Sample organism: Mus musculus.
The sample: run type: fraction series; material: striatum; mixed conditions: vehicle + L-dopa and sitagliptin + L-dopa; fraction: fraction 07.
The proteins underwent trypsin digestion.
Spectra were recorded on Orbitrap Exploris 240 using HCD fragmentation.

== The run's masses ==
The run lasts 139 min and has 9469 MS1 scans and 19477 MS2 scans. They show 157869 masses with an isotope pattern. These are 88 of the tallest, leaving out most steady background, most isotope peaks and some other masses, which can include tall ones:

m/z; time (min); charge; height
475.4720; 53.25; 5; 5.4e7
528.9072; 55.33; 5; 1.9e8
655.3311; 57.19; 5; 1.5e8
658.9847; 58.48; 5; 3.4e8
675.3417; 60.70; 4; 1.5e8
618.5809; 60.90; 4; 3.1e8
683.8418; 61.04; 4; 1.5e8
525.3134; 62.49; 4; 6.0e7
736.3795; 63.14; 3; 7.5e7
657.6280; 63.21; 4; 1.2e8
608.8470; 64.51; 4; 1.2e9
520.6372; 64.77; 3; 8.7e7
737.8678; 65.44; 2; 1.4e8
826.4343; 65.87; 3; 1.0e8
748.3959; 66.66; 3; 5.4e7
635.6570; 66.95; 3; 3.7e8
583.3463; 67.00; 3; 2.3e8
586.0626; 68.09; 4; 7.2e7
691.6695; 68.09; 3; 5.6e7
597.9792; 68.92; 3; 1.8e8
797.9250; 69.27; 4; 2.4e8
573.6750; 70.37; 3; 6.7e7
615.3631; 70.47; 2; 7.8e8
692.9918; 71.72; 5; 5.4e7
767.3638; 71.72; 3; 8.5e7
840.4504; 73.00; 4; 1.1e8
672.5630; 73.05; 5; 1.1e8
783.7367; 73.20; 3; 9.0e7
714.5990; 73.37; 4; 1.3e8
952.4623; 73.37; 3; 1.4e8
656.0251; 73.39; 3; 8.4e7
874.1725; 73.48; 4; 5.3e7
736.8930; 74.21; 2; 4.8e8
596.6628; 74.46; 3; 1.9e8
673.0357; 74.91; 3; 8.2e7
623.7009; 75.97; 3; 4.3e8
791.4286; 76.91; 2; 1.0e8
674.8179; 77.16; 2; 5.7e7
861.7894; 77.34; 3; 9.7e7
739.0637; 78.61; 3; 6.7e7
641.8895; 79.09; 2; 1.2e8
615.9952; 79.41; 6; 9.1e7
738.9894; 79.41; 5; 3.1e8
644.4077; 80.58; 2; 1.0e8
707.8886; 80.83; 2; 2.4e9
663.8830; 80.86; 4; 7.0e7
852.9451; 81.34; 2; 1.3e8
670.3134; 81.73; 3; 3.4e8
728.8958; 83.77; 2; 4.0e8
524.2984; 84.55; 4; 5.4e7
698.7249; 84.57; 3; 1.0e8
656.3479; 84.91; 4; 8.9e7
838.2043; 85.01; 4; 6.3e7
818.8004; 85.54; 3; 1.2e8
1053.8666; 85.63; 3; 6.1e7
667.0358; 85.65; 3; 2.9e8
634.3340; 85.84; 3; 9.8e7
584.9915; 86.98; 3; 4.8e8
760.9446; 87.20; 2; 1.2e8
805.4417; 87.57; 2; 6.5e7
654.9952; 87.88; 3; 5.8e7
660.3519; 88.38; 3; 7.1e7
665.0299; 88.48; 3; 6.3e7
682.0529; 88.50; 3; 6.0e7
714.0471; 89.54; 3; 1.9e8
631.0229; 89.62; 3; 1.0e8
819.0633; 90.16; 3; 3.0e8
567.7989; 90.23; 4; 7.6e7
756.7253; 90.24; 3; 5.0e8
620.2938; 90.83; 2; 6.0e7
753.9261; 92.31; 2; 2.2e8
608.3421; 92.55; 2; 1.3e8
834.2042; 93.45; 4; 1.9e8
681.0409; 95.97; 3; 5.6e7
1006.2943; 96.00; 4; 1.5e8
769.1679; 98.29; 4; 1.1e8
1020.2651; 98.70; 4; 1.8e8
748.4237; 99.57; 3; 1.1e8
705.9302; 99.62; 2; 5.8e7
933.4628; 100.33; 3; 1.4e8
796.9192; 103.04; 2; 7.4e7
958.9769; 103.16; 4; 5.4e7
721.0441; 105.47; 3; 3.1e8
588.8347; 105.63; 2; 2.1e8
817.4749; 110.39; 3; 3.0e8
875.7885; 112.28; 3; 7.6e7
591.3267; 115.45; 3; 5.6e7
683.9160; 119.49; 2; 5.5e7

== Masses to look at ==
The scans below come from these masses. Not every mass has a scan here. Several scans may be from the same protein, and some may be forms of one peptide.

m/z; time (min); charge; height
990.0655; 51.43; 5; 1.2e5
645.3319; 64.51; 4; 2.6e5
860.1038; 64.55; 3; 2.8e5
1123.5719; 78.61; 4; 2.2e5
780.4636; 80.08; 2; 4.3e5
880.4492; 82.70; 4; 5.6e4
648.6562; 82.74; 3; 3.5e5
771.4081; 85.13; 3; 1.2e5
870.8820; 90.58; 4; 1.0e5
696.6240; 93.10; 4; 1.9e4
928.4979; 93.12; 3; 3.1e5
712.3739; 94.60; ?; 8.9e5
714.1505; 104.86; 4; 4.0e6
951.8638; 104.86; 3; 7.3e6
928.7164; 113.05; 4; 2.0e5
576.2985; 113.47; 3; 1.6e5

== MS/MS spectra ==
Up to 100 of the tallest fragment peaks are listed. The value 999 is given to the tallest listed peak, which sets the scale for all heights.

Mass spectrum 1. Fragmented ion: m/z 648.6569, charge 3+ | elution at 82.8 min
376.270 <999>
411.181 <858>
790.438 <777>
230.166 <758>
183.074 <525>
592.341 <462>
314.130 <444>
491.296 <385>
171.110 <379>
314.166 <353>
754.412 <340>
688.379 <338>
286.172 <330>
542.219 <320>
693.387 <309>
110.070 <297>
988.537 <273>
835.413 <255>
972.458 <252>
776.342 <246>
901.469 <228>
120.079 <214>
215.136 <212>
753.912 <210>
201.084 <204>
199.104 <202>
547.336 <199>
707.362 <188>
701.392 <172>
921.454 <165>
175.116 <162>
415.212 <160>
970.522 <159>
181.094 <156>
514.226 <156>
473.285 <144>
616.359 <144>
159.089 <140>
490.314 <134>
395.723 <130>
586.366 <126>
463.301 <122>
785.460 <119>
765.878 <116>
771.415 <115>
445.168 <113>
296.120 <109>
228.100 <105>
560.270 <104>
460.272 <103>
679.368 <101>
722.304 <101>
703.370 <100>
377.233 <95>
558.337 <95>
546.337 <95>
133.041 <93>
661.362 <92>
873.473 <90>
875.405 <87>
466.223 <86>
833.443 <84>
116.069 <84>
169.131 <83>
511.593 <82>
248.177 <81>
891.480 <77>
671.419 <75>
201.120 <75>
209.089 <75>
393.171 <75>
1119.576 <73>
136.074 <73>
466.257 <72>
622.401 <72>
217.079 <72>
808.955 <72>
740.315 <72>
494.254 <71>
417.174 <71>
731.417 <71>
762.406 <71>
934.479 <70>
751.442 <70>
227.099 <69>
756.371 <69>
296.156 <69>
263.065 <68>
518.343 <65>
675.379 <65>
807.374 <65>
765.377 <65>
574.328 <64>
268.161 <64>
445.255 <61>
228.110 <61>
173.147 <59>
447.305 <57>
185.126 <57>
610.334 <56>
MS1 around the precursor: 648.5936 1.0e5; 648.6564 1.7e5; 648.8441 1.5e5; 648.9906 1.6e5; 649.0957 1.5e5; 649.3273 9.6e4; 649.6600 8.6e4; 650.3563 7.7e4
Explained peaks: 376.270 = y1; 491.296 = y2; 592.341 = y3; 693.387 = y4; 790.438 = y5; 395.723 = y5^2; 891.480 = y6; 988.537 = y7; 1119.576 = y8; 765.377 = y12^2; 201.084 = b2; 314.166 = b3; 415.212 = b4; 473.285 = y2-18; 574.328 = y3-18; 675.379 = y4-18; 873.473 = y6-18; 970.522 = y7-18; 756.371 = y12-18^2; 183.074 = b2-18; 296.156 = b3-18; 494.254 = b5-18; 807.374 = b8-18; 286.172 = a3; 296.120 = int. PTD-18; 314.130 = int. PTD; 411.181 = int. PPTD; 445.168 = int. PTDM; 542.219 = int. PPTDM; 230.166 = tag ion; 765.878 = y12^2 isotope
Sequence: [+42.0106]-SALTPPTDMPTPTTDK[+229.1629], 99%
Source protein: Protein RUFY3 (Rufy3, Q9D394)

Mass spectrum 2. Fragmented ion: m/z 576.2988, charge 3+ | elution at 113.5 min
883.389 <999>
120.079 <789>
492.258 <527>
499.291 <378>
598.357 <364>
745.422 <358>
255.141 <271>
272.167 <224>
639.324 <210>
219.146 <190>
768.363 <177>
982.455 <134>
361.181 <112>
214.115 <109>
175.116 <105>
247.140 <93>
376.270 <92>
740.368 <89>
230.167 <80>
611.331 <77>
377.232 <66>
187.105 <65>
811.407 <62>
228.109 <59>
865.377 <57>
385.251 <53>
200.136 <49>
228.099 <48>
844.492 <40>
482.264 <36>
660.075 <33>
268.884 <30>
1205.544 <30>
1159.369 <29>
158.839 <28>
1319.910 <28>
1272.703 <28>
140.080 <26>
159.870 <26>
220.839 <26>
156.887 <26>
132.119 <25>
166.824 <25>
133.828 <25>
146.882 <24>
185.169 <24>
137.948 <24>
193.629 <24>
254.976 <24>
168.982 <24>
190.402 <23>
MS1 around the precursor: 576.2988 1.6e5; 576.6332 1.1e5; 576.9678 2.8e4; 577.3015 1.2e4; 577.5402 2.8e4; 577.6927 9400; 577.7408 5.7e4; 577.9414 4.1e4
Explained peaks: 175.116 = y1; 272.167 = y2; 385.251 = y3; 499.291 = y4; 598.357 = y5; 745.422 = y6; 844.492 = y7; 377.232 = b1; 492.258 = b2; 639.324 = b3; 768.363 = b4; 883.389 = b5; 982.455 = b6; 255.141 = y2-17; 482.264 = y4-17; 865.377 = b5-18; 611.331 = a3; 740.368 = a4; 214.115 = int. VN; 219.146 = int. VF-28; 247.140 = int. VF; 361.181 = int. FVN; 120.079 = imm F; 230.167 = tag ion
Sequence: [+229.1629]-FDFEDVFVNIPR, 99%
Source protein: NADH dehydrogenase [ubiquinone] 1 alpha subcomplex subunit 9, mitochondrial (Ndufa9, Q9DC69)

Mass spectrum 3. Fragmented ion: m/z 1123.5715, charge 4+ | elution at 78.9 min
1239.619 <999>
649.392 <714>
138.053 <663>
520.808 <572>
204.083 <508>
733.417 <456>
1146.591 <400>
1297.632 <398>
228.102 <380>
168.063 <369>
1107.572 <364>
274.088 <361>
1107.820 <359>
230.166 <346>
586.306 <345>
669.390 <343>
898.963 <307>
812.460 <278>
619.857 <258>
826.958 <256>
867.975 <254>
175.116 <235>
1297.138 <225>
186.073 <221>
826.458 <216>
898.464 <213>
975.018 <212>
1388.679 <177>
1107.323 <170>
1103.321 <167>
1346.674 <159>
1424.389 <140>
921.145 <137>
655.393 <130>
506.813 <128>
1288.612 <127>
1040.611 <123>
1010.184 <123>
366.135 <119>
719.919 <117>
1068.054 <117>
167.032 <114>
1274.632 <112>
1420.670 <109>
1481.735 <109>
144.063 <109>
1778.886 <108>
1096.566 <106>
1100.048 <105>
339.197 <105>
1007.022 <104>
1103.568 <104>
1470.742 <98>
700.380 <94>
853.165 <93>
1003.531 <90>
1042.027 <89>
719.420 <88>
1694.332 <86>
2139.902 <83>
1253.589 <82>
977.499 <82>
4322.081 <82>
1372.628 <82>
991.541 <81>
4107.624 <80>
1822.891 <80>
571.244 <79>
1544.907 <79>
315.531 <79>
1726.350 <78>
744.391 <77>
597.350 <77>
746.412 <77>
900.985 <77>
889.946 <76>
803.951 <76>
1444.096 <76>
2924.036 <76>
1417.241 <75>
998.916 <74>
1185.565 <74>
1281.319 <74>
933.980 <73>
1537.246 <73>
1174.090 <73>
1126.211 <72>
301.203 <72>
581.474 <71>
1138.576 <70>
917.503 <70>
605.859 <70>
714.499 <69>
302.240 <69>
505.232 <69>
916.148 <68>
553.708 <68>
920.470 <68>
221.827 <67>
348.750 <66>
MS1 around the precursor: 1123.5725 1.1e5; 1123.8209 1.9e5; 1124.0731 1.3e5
Explained peaks: 175.116 = y1; 649.392 = y5; 991.541 = y9; 744.391 = y13^2; 898.464 = y16^2; 933.980 = y17^2; 977.499 = y18^2; 1146.591 = y21^2; 1239.619 = y23^2; 1297.138 = y24^2; 1346.674 = y25^2; 301.203 = b1; 586.306 = b4; 1040.611 = b6; 520.808 = b6^2; 619.857 = b8^2; 669.390 = b9^2; 733.417 = b10^2; 826.458 = b11^2; 1007.022 = b14^2; 1100.048 = b16^2; 746.412 = y6-18; 1470.742 = y13-17; 1778.886 = y16-17; 889.946 = y16-17^2; 1288.612 = y24-17^2; 1107.323 = precursor-64^4; 339.197 = int. PLQ; 230.166 = tag ion; 826.958 = b11^2 isotope; 898.963 = y16^2 isotope; 1107.572 = precursor-64^4 isotope; 1107.820 = precursor-64^4 2nd isotope; 1297.632 = y24^2 isotope
Sequence: [+229.1629]-ANGNPK[+229.1629]PTVQWM[+15.9949]VN[+0.9840]GEPLQSAPPNPNREVAGDTIIFR via the M+1 peak, 90%
Source protein: Neurofascin (Nfasc, Q810U3)

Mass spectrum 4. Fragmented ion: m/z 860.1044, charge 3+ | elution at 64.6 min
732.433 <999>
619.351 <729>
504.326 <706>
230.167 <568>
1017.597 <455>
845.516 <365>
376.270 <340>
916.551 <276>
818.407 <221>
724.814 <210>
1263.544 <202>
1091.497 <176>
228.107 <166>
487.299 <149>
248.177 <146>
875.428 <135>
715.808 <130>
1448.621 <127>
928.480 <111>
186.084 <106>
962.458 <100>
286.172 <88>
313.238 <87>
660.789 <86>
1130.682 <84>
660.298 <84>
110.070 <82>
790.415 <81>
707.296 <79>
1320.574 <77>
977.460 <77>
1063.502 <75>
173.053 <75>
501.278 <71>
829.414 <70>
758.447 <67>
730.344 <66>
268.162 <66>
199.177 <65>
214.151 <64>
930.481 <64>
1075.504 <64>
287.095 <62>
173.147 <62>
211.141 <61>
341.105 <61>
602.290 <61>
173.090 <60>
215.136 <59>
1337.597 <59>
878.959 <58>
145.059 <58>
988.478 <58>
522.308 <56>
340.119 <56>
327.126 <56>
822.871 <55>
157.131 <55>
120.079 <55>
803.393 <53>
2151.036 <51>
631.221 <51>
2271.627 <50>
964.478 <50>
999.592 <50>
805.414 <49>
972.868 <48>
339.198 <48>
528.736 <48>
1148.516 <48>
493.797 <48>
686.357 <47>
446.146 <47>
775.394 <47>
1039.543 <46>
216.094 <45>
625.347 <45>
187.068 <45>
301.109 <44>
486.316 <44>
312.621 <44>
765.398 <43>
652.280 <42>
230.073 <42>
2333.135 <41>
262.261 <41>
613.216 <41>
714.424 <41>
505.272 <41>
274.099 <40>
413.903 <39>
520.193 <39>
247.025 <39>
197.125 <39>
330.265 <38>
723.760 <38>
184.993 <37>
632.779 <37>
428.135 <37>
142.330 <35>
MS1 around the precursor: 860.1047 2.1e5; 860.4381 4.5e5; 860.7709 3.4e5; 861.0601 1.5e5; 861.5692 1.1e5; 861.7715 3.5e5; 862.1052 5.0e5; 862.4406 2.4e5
Explained peaks: 376.270 = y1; 504.326 = y2; 619.351 = y3; 732.433 = y4; 845.516 = y5; 916.551 = y6; 1017.597 = y7; 1130.682 = y8; 173.053 = b2; 287.095 = b3; 818.407 = b6; 875.428 = b7; 962.458 = b8; 1091.497 = b9; 1148.516 = b10; 1263.544 = b11; 1320.574 = b12; 660.789 = b12^2; 1448.621 = b13; 724.814 = b13^2; 486.316 = y2-18; 487.299 = y2-17; 714.424 = y4-18; 999.592 = y7-18; 715.808 = b13-18^2; 822.871 = b15-18^2; 145.059 = a2; 790.415 = a6; 1063.502 = a9; 173.090 = int. TA; 186.084 = int. GQ; 187.068 = int. EG; 197.125 = int. IT-18; 215.136 = int. IT; 230.073 = int. GDG; 268.162 = int. ITA-18; 274.099 = int. GSE; 286.172 = int. ITA; 301.109 = int. DGQ; 230.167 = tag ion
Sequence: DGNSSK[+229.1629]GSEGDGQITAILDQK[+229.1629], 99%
Source protein: Protein RUFY3 (Rufy3, Q9D394)

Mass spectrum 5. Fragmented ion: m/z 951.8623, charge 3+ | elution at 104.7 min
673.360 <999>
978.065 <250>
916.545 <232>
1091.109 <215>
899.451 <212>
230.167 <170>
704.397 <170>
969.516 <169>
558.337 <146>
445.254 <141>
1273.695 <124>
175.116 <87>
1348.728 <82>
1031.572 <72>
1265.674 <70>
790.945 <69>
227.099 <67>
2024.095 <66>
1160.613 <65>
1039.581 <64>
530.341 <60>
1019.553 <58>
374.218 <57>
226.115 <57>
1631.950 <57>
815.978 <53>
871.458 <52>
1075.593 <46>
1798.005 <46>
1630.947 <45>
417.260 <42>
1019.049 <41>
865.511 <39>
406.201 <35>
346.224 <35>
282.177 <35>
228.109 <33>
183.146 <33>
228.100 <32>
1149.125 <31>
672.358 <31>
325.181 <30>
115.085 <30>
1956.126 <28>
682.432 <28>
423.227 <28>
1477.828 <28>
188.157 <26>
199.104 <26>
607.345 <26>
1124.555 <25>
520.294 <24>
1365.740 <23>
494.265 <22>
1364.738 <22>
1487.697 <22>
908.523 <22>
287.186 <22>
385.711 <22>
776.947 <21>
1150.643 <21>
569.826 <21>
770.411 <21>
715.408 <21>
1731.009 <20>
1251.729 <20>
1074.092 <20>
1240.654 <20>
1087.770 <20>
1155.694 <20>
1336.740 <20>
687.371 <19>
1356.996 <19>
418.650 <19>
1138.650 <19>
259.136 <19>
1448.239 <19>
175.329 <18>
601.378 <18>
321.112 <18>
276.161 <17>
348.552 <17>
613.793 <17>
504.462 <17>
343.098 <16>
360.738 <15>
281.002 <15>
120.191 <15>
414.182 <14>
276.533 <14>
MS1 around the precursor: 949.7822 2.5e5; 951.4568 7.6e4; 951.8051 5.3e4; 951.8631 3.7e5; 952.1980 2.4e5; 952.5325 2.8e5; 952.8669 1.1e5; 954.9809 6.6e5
Explained peaks: 175.116 = y1; 276.161 = y2; 423.227 = y3; 494.265 = y4; 607.345 = y5; 704.397 = y6; 916.545 = y8; 1031.572 = y9; 1160.613 = y10; 1273.695 = y11; 1630.947 = y12; 815.978 = y12^2; 865.511 = y13^2; 978.065 = y15^2; 1091.109 = y17^2; 287.186 = b1; 374.218 = b2; 445.254 = b3; 558.337 = b4; 673.360 = b5; 770.411 = b6; 899.451 = b7; 1124.555 = b9; 790.945 = b11^2; 969.516 = b14^2; 1019.049 = b15^2; 1075.593 = b16^2; 259.136 = y2-17; 406.201 = y3-17; 687.371 = y6-17; 346.224 = a2; 417.260 = a3; 530.341 = a4; 871.458 = a7; 199.104 = int. PE-28; 226.115 = int. PQ; 227.099 = int. PE; 282.177 = int. PLA; 325.181 = int. PQV; 682.432 = int. PQVK[+229.1629]; 715.408 = int. K[+229.1629]LED; 908.523 = int. PEPQVK[+229.1629]; 230.167 = tag ion; 1019.553 = b15^2 isotope; 1631.950 = y12 isotope
Sequence: [+229.1629]-GSALDPEPQVK[+229.1629]LEDVLPLAFTR, 99%
Source protein: Heterochromatin protein 1-binding protein 3 (Hp1bp3, Q3TEA8)

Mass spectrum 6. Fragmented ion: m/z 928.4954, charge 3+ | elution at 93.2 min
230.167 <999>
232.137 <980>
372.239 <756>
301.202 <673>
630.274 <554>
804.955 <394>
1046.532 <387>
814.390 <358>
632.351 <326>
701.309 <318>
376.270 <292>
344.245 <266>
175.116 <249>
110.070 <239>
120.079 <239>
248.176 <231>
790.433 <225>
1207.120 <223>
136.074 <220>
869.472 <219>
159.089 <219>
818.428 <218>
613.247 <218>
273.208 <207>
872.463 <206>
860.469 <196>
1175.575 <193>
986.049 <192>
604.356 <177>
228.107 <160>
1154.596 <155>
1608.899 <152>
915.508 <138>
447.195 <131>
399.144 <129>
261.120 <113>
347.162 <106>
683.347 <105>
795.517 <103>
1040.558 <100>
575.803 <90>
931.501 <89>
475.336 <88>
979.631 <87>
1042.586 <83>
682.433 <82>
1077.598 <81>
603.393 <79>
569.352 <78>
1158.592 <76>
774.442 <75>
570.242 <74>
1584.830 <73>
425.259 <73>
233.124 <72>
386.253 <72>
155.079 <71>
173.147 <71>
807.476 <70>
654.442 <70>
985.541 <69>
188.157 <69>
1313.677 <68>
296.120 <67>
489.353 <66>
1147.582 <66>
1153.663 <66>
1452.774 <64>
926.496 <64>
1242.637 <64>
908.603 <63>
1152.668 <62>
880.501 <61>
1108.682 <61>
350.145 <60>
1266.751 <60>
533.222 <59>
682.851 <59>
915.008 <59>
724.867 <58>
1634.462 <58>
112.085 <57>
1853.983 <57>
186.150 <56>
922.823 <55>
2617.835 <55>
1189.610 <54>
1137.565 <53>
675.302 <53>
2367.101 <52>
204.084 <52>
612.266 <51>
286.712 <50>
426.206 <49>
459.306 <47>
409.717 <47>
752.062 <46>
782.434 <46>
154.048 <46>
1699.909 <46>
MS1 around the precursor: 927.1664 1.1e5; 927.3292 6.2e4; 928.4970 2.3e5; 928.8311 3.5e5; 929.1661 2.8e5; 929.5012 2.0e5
Explained peaks: 175.116 = y1; 232.137 = y2; 347.162 = y3; 533.222 = y5; 630.274 = y6; 701.309 = y7; 814.390 = y8; 1040.558 = y10; 1154.596 = y11; 1608.899 = y13; 804.955 = y13^2; 869.472 = y14^2; 301.202 = b1; 372.239 = b2; 632.351 = b4; 818.428 = b5; 931.501 = b6; 1046.532 = b7; 1175.575 = b8; 872.463 = b11^2; 985.541 = b13^2; 1077.598 = b15^2; 612.266 = y6-18; 613.247 = y6-17; 1137.565 = y11-17; 860.469 = y14-18^2; 273.208 = a1; 344.245 = a2; 604.356 = a4; 790.433 = a5; 1147.582 = a8; 922.823 = precursor-17^3; 155.079 = int. PG; 233.124 = int. PY-28; 261.120 = int. PY; 350.145 = int. YW; 399.144 = int. PGED; 447.195 = int. PYW; 569.352 = int. PK[+229.1629]N; 675.302 = int. PYWLD; 682.433 = int. PK[+229.1629]NL; 795.517 = int. PK[+229.1629]NLI; 908.603 = int. PK[+229.1629]NLIL; 112.085 = imm R-17; 136.074 = imm Y; 159.089 = imm W; 230.167 = tag ion
Sequence: [+229.1629]-AAPYWLDEPK[+229.1629]NLILAPGEDGR, 99%
Source protein: Neurofascin (Nfasc, Q810U3)

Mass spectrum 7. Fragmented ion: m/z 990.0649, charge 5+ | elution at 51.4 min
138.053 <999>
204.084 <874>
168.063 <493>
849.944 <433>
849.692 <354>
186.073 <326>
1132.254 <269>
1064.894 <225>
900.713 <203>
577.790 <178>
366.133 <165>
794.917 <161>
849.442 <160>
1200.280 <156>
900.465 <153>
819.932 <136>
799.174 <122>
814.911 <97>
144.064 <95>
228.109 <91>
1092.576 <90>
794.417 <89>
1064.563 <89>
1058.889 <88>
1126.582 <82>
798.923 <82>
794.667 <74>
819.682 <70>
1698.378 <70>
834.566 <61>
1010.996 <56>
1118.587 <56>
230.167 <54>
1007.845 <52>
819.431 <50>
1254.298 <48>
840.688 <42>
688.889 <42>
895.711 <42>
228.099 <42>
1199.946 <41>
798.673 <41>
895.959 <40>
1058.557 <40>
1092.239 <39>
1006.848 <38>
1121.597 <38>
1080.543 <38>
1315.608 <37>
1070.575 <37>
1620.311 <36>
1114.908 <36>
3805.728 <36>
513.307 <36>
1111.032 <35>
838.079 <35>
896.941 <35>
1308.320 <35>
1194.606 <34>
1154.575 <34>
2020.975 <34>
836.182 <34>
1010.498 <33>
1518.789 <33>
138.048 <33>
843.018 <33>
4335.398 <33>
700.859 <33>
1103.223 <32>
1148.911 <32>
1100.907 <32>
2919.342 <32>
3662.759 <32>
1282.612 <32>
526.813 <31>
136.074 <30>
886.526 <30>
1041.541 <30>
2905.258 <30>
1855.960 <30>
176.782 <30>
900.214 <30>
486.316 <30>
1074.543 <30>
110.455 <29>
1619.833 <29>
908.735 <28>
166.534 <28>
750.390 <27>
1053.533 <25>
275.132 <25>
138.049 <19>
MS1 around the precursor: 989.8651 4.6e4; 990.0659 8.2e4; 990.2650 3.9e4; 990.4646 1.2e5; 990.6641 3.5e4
Explained peaks: 834.566 = y3; 486.316 = y4^2; 1154.575 = b8; 577.790 = b8^2; 700.859 = b10^2; 750.390 = b11^2; 814.911 = b12^2; 1010.498 = b15^2; 1111.032 = b17^2; 1118.587 = y15-18^2; 1126.582 = a8; 138.053 = HexNAc fragment; 144.064 = HexNAc fragment; 168.063 = HexNAc-2H2O; 186.073 = HexNAc-H2O; 204.084 = HexNAc; 366.133 = HexHexNAc; 798.673 = Y0^4; 849.442 = Y1^4; 900.214 = Y2^4; 1064.563 = Y0^3; 1132.254 = Y1^3; 1199.946 = Y2^3; 136.074 = imm Y; 230.167 = tag ion; 798.923 = Y0^4 isotope; 799.174 = Y0^4 2nd isotope; 849.692 = Y1^4 isotope; 849.944 = Y1^4 2nd isotope; 1010.996 = b15^2 isotope; 1064.894 = Y0^3 isotope; 1200.280 = Y2^3 isotope
Sequence: [+229.1629]-HNFRPGTDFVVEYIDSNHTK[+229.1629]K[+229.1629] plus an N-glycan near 1753 Da; its composition is open, taking the precursor as the M+2 isotope peak, 90%
Source protein: Neurofascin (Nfasc, Q810U3)

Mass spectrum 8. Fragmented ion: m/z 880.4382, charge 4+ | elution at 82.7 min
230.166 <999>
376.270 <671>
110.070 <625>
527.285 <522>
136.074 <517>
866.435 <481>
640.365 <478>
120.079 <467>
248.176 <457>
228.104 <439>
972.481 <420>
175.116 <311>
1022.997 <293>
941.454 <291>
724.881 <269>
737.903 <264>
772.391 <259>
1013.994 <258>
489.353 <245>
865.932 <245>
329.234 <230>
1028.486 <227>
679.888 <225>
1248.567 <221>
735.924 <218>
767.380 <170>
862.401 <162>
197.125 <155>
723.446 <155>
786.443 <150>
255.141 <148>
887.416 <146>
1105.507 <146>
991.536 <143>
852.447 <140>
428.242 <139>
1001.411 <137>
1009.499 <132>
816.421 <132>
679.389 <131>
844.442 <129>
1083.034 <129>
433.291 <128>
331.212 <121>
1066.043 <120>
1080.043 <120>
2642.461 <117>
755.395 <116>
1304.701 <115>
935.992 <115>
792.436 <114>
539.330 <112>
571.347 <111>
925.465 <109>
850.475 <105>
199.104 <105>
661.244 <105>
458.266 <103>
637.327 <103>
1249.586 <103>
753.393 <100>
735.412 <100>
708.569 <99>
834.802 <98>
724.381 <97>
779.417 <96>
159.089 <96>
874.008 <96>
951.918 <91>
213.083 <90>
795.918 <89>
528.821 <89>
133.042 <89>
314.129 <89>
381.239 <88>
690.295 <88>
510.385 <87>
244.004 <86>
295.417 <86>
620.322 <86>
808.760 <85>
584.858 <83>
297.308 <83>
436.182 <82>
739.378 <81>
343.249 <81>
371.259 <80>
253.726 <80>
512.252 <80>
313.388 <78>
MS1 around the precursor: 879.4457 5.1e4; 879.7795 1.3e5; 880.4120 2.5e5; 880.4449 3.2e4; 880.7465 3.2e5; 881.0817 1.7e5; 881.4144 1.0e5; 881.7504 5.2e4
Explained peaks: 175.116 = y1; 527.285 = y5; 640.365 = y6; 755.395 = y7; 941.454 = y9; 1028.486 = y10; 1248.567 = y12; 329.234 = b1; 772.391 = b5; 887.416 = b6; 724.881 = b9^2; 753.393 = b10^2; 866.435 = b12^2; 972.481 = b14^2; 1022.997 = b15^2; 255.141 = y2-17; 1013.994 = b15-18^2; 314.129 = int. PDT; 120.079 = imm F; 136.074 = imm Y; 230.166 = tag ion
Sequence: [+229.1629]-VQAEN[+0.9840]DFGK[+229.1629]GPEPDTIIGYSGEDLPSAPR, 60%; [+229.1629]-VQ[+0.9840]AENDFGK[+229.1629]GPEPDTIIGYSGEDLPSAPR, 35%
Same sequence; the site is what is uncertain.
Source protein: Neurofascin (Nfasc, Q810U3)

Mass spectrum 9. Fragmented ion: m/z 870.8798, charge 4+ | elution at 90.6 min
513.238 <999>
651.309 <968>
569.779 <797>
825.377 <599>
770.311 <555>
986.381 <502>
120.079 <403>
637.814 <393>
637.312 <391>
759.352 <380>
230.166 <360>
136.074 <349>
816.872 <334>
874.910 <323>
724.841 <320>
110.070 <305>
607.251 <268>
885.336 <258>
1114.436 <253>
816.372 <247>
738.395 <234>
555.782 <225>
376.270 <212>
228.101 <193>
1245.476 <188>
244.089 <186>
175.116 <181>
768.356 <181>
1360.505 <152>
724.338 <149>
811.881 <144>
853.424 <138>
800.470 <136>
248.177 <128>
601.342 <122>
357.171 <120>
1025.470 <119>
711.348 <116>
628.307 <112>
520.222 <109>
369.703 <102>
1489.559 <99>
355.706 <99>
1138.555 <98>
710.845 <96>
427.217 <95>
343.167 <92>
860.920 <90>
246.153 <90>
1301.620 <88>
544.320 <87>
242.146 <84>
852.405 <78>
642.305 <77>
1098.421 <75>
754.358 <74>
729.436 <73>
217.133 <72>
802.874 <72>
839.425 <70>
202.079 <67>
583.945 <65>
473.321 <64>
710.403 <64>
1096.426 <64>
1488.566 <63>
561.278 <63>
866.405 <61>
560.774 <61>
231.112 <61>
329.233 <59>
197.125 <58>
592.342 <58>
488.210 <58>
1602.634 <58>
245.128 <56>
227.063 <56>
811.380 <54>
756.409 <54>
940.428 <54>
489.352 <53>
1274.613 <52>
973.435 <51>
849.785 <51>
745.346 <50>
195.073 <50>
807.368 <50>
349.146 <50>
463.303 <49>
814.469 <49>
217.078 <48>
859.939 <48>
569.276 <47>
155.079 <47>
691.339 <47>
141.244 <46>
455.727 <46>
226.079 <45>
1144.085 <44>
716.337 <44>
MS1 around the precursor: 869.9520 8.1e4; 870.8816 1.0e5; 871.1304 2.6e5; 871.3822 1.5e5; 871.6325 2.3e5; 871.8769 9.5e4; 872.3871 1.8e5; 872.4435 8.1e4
Explained peaks: 175.116 = y1; 246.153 = y2; 520.222 = y4; 607.251 = y5; 770.311 = y6; 885.336 = y7; 986.381 = y8; 1114.436 = y9; 1245.476 = y10; 1360.505 = y11; 1488.566 = y12; 329.233 = b1; 544.320 = b3; 601.342 = b4; 738.395 = b5; 369.703 = b5^2; 853.424 = b6; 427.217 = b6^2; 455.727 = b7^2; 1025.470 = b8; 513.238 = b8^2; 1138.555 = b9; 569.779 = b9^2; 1301.620 = b10; 651.309 = b10^2; 724.841 = b11^2; 768.356 = b12^2; 825.377 = b13^2; 874.910 = b14^2; 940.428 = b15^2; 343.167 = y3-17; 1096.426 = y9-18; 560.774 = b9-18^2; 642.305 = b10-18^2; 716.337 = b11-17^2; 759.352 = b12-18^2; 816.372 = b13-18^2; 816.872 = b13-17^2; 866.405 = b14-17^2; 710.403 = a5; 202.079 = int. SN; 217.078 = int. TD; 217.133 = int. ML-28; 231.112 = int. VM; 242.146 = int. LQ; 244.089 = int. QD; 245.128 = int. ML; 349.146 = int. FSN; 357.171 = int. LQD; 488.210 = int. MLQD; 110.070 = imm H; 120.079 = imm F; 136.074 = imm Y; 230.166 = tag ion; 561.278 = b9-18^2 isotope; 1489.559 = y12 isotope
Sequence: [+229.1629]-VSQGHN[+0.9840]GDLYFSNVMLQDMQTDYSC[+57.0215]NAR, 99%
Source protein: Neurofascin (Nfasc, Q810U3)

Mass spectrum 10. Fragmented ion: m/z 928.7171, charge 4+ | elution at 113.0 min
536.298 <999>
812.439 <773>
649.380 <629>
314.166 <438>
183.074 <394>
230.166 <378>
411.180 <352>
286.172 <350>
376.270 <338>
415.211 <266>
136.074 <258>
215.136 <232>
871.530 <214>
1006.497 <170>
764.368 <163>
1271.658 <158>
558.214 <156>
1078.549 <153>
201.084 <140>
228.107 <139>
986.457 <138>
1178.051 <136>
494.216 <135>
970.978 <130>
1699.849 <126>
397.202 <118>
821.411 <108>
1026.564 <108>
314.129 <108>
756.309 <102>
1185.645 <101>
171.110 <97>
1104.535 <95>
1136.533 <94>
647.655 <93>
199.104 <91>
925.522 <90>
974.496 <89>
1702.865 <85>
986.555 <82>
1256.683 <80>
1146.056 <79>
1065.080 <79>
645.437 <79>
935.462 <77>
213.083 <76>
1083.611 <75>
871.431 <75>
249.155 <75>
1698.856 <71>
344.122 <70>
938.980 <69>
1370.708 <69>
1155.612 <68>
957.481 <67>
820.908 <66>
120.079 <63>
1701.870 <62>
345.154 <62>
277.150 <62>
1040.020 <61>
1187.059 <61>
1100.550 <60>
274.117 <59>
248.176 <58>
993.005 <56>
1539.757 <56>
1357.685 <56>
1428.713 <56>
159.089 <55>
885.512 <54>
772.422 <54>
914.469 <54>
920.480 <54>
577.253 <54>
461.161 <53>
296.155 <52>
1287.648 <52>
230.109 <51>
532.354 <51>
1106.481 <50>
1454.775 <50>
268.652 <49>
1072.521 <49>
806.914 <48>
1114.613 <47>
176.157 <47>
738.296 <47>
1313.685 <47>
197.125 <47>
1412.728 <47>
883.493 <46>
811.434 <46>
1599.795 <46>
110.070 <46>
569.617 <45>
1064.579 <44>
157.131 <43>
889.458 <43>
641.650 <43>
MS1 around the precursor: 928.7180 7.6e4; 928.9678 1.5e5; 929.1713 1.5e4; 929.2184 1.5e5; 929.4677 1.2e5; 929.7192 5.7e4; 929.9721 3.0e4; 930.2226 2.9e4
Compared with scan 1, the neutral mass is about 1767.89 Da heavier. Shared peaks include that scan's b2, b3, b4 and y1.
Explained peaks: 376.270 = y1; 536.298 = y2; 268.652 = y2^2; 649.380 = y3; 812.439 = y4; 925.522 = y5; 1026.564 = y6; 1155.612 = y7; 1357.685 = y9; 1428.713 = y10; 1064.579 = y14^2; 1271.658 = y18^2; 1370.708 = y20^2; 1699.849 = y26^2; 201.084 = b2; 314.166 = b3; 415.211 = b4; 1539.757 = y11-17; 820.908 = y12-17^2; 1313.685 = y19-17^2; 183.074 = b2-18; 296.155 = b3-18; 397.202 = b4-18; 286.172 = a3; 171.110 = int. TP-28; 197.125 = int. LT-18; 199.104 = int. TP; 215.136 = int. LT; 230.109 = int. TQ; 249.155 = int. IY-28; 274.117 = int. LC[+57.0215]; 277.150 = int. IY; 314.129 = int. PTD; 411.180 = int. PPTD; 461.161 = int. PTDM[+15.9949]; 558.214 = int. PPTDM[+15.9949]; 885.512 = int. PTTDK[+229.1629]I; 136.074 = imm Y; 230.166 = tag ion; 821.411 = y12-17^2 isotope; 1065.080 = y14^2 isotope
Sequence: [+42.0106]-SALTPPTDM[+15.9949]PTPTTDK[+229.1629]ITQAAMETIYLC[+57.0215]K[+229.1629], 90%
Source protein: Protein RUFY3 (Rufy3, Q9D394)

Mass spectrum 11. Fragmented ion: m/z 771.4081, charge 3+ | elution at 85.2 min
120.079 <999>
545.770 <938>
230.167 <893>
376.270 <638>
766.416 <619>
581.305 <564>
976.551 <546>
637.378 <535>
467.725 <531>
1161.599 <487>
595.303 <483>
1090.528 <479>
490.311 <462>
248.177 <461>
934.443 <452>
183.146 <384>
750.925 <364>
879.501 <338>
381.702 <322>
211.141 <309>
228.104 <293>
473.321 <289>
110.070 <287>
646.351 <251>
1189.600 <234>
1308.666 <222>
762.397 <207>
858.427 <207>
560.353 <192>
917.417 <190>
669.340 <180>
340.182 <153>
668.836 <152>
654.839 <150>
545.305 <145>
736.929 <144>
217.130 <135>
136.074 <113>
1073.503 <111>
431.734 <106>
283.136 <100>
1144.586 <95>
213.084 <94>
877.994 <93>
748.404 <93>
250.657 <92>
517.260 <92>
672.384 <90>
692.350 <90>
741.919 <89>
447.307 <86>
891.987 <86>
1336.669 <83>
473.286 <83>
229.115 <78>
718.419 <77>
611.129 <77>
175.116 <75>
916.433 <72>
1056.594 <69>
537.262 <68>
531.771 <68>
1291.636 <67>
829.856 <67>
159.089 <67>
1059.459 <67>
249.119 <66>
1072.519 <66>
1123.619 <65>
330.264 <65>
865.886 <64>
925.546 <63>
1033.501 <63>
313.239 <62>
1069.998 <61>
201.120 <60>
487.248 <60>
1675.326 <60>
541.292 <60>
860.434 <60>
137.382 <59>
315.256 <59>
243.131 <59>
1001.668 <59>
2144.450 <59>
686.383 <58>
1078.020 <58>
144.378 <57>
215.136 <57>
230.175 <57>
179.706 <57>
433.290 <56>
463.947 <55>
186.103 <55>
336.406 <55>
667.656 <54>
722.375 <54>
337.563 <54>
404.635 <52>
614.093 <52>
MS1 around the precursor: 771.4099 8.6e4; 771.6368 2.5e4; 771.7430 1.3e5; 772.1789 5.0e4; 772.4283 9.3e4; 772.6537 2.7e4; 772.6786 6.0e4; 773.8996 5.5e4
Explained peaks: 376.270 = y1; 490.311 = y2; 637.378 = y3; 766.416 = y4; 879.501 = y5; 976.551 = y6; 1123.619 = y7; 250.657 = b2^2; 762.397 = b4; 381.702 = b4^2; 934.443 = b6; 467.725 = b6^2; 517.260 = b7^2; 1090.528 = b8; 545.770 = b8^2; 1189.600 = b9; 595.303 = b9^2; 1336.669 = b10; 668.836 = b10^2; 473.286 = y2-17; 748.404 = y4-18; 916.433 = b6-18; 917.417 = b6-17; 1072.519 = b8-18; 1073.503 = b8-17; 537.262 = b8-17^2; 1161.599 = a9; 1308.666 = a10; 183.146 = int. PL-28; 211.141 = int. PL; 215.136 = int. LE-28; 243.131 = int. LE; 340.182 = int. PLE; 487.248 = int. FPLE; 120.079 = imm F; 230.167 = tag ion; 669.340 = b10^2 isotope
Sequence: [+229.1629]-NRFDGDVGVFPLEFNK[+229.1629], 99%
Source protein: Twinkle mtDNA helicase (Twnk, Q8CIW5)

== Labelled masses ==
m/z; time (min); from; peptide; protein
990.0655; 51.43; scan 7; [+229.1629]-HNFRPGTDFVVEYIDSNHTK[+229.1629]K[+229.1629] plus an N-glycan near 1753 Da; its composition is open, taking the precursor as the M+2 isotope peak; Nfasc
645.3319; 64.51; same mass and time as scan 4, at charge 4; DGNSSK[+229.1629]GSEGDGQITAILDQK[+229.1629]; Rufy3
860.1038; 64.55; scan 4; DGNSSK[+229.1629]GSEGDGQITAILDQK[+229.1629]; Rufy3
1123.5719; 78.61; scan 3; [+229.1629]-ANGNPK[+229.1629]PTVQWM[+15.9949]VN[+0.9840]GEPLQSAPPNPNREVAGDTIIFR via the M+1 peak; Nfasc
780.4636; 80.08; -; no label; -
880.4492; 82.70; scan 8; [+229.1629]-VQAEN[+0.9840]DFGK[+229.1629]GPEPDTIIGYSGEDLPSAPR (site uncertain); Nfasc
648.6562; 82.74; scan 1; [+42.0106]-SALTPPTDMPTPTTDK[+229.1629]; Rufy3
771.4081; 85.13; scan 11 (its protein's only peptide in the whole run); [+229.1629]-NRFDGDVGVFPLEFNK[+229.1629]; Twnk (rests on one peptide)
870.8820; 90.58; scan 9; [+229.1629]-VSQGHN[+0.9840]GDLYFSNVMLQDMQTDYSC[+57.0215]NAR; Nfasc
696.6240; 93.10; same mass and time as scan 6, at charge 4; [+229.1629]-AAPYWLDEPK[+229.1629]NLILAPGEDGR; Nfasc
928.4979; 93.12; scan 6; [+229.1629]-AAPYWLDEPK[+229.1629]NLILAPGEDGR; Nfasc
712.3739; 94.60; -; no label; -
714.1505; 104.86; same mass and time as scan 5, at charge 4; [+229.1629]-GSALDPEPQVK[+229.1629]LEDVLPLAFTR; Hp1bp3
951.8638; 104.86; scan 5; [+229.1629]-GSALDPEPQVK[+229.1629]LEDVLPLAFTR; Hp1bp3
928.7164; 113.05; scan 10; [+42.0106]-SALTPPTDM[+15.9949]PTPTTDK[+229.1629]ITQAAMETIYLC[+57.0215]K[+229.1629]; Rufy3
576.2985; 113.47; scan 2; [+229.1629]-FDFEDVFVNIPR; Ndufa9

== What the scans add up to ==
- Scans 1, 4 and 10: 3 peptides of Protein RUFY3 (Rufy3, Q9D394). These scans cover residues 2-30 and 244-264 of its 469 residues.
- Scans 3, 6, 7, 8 and 9: 5 peptides of Neurofascin (Nfasc, Q810U3). These scans cover residues 189-216, 335-355, 360-396, 801-829 and 1031-1051 of its 1240 residues.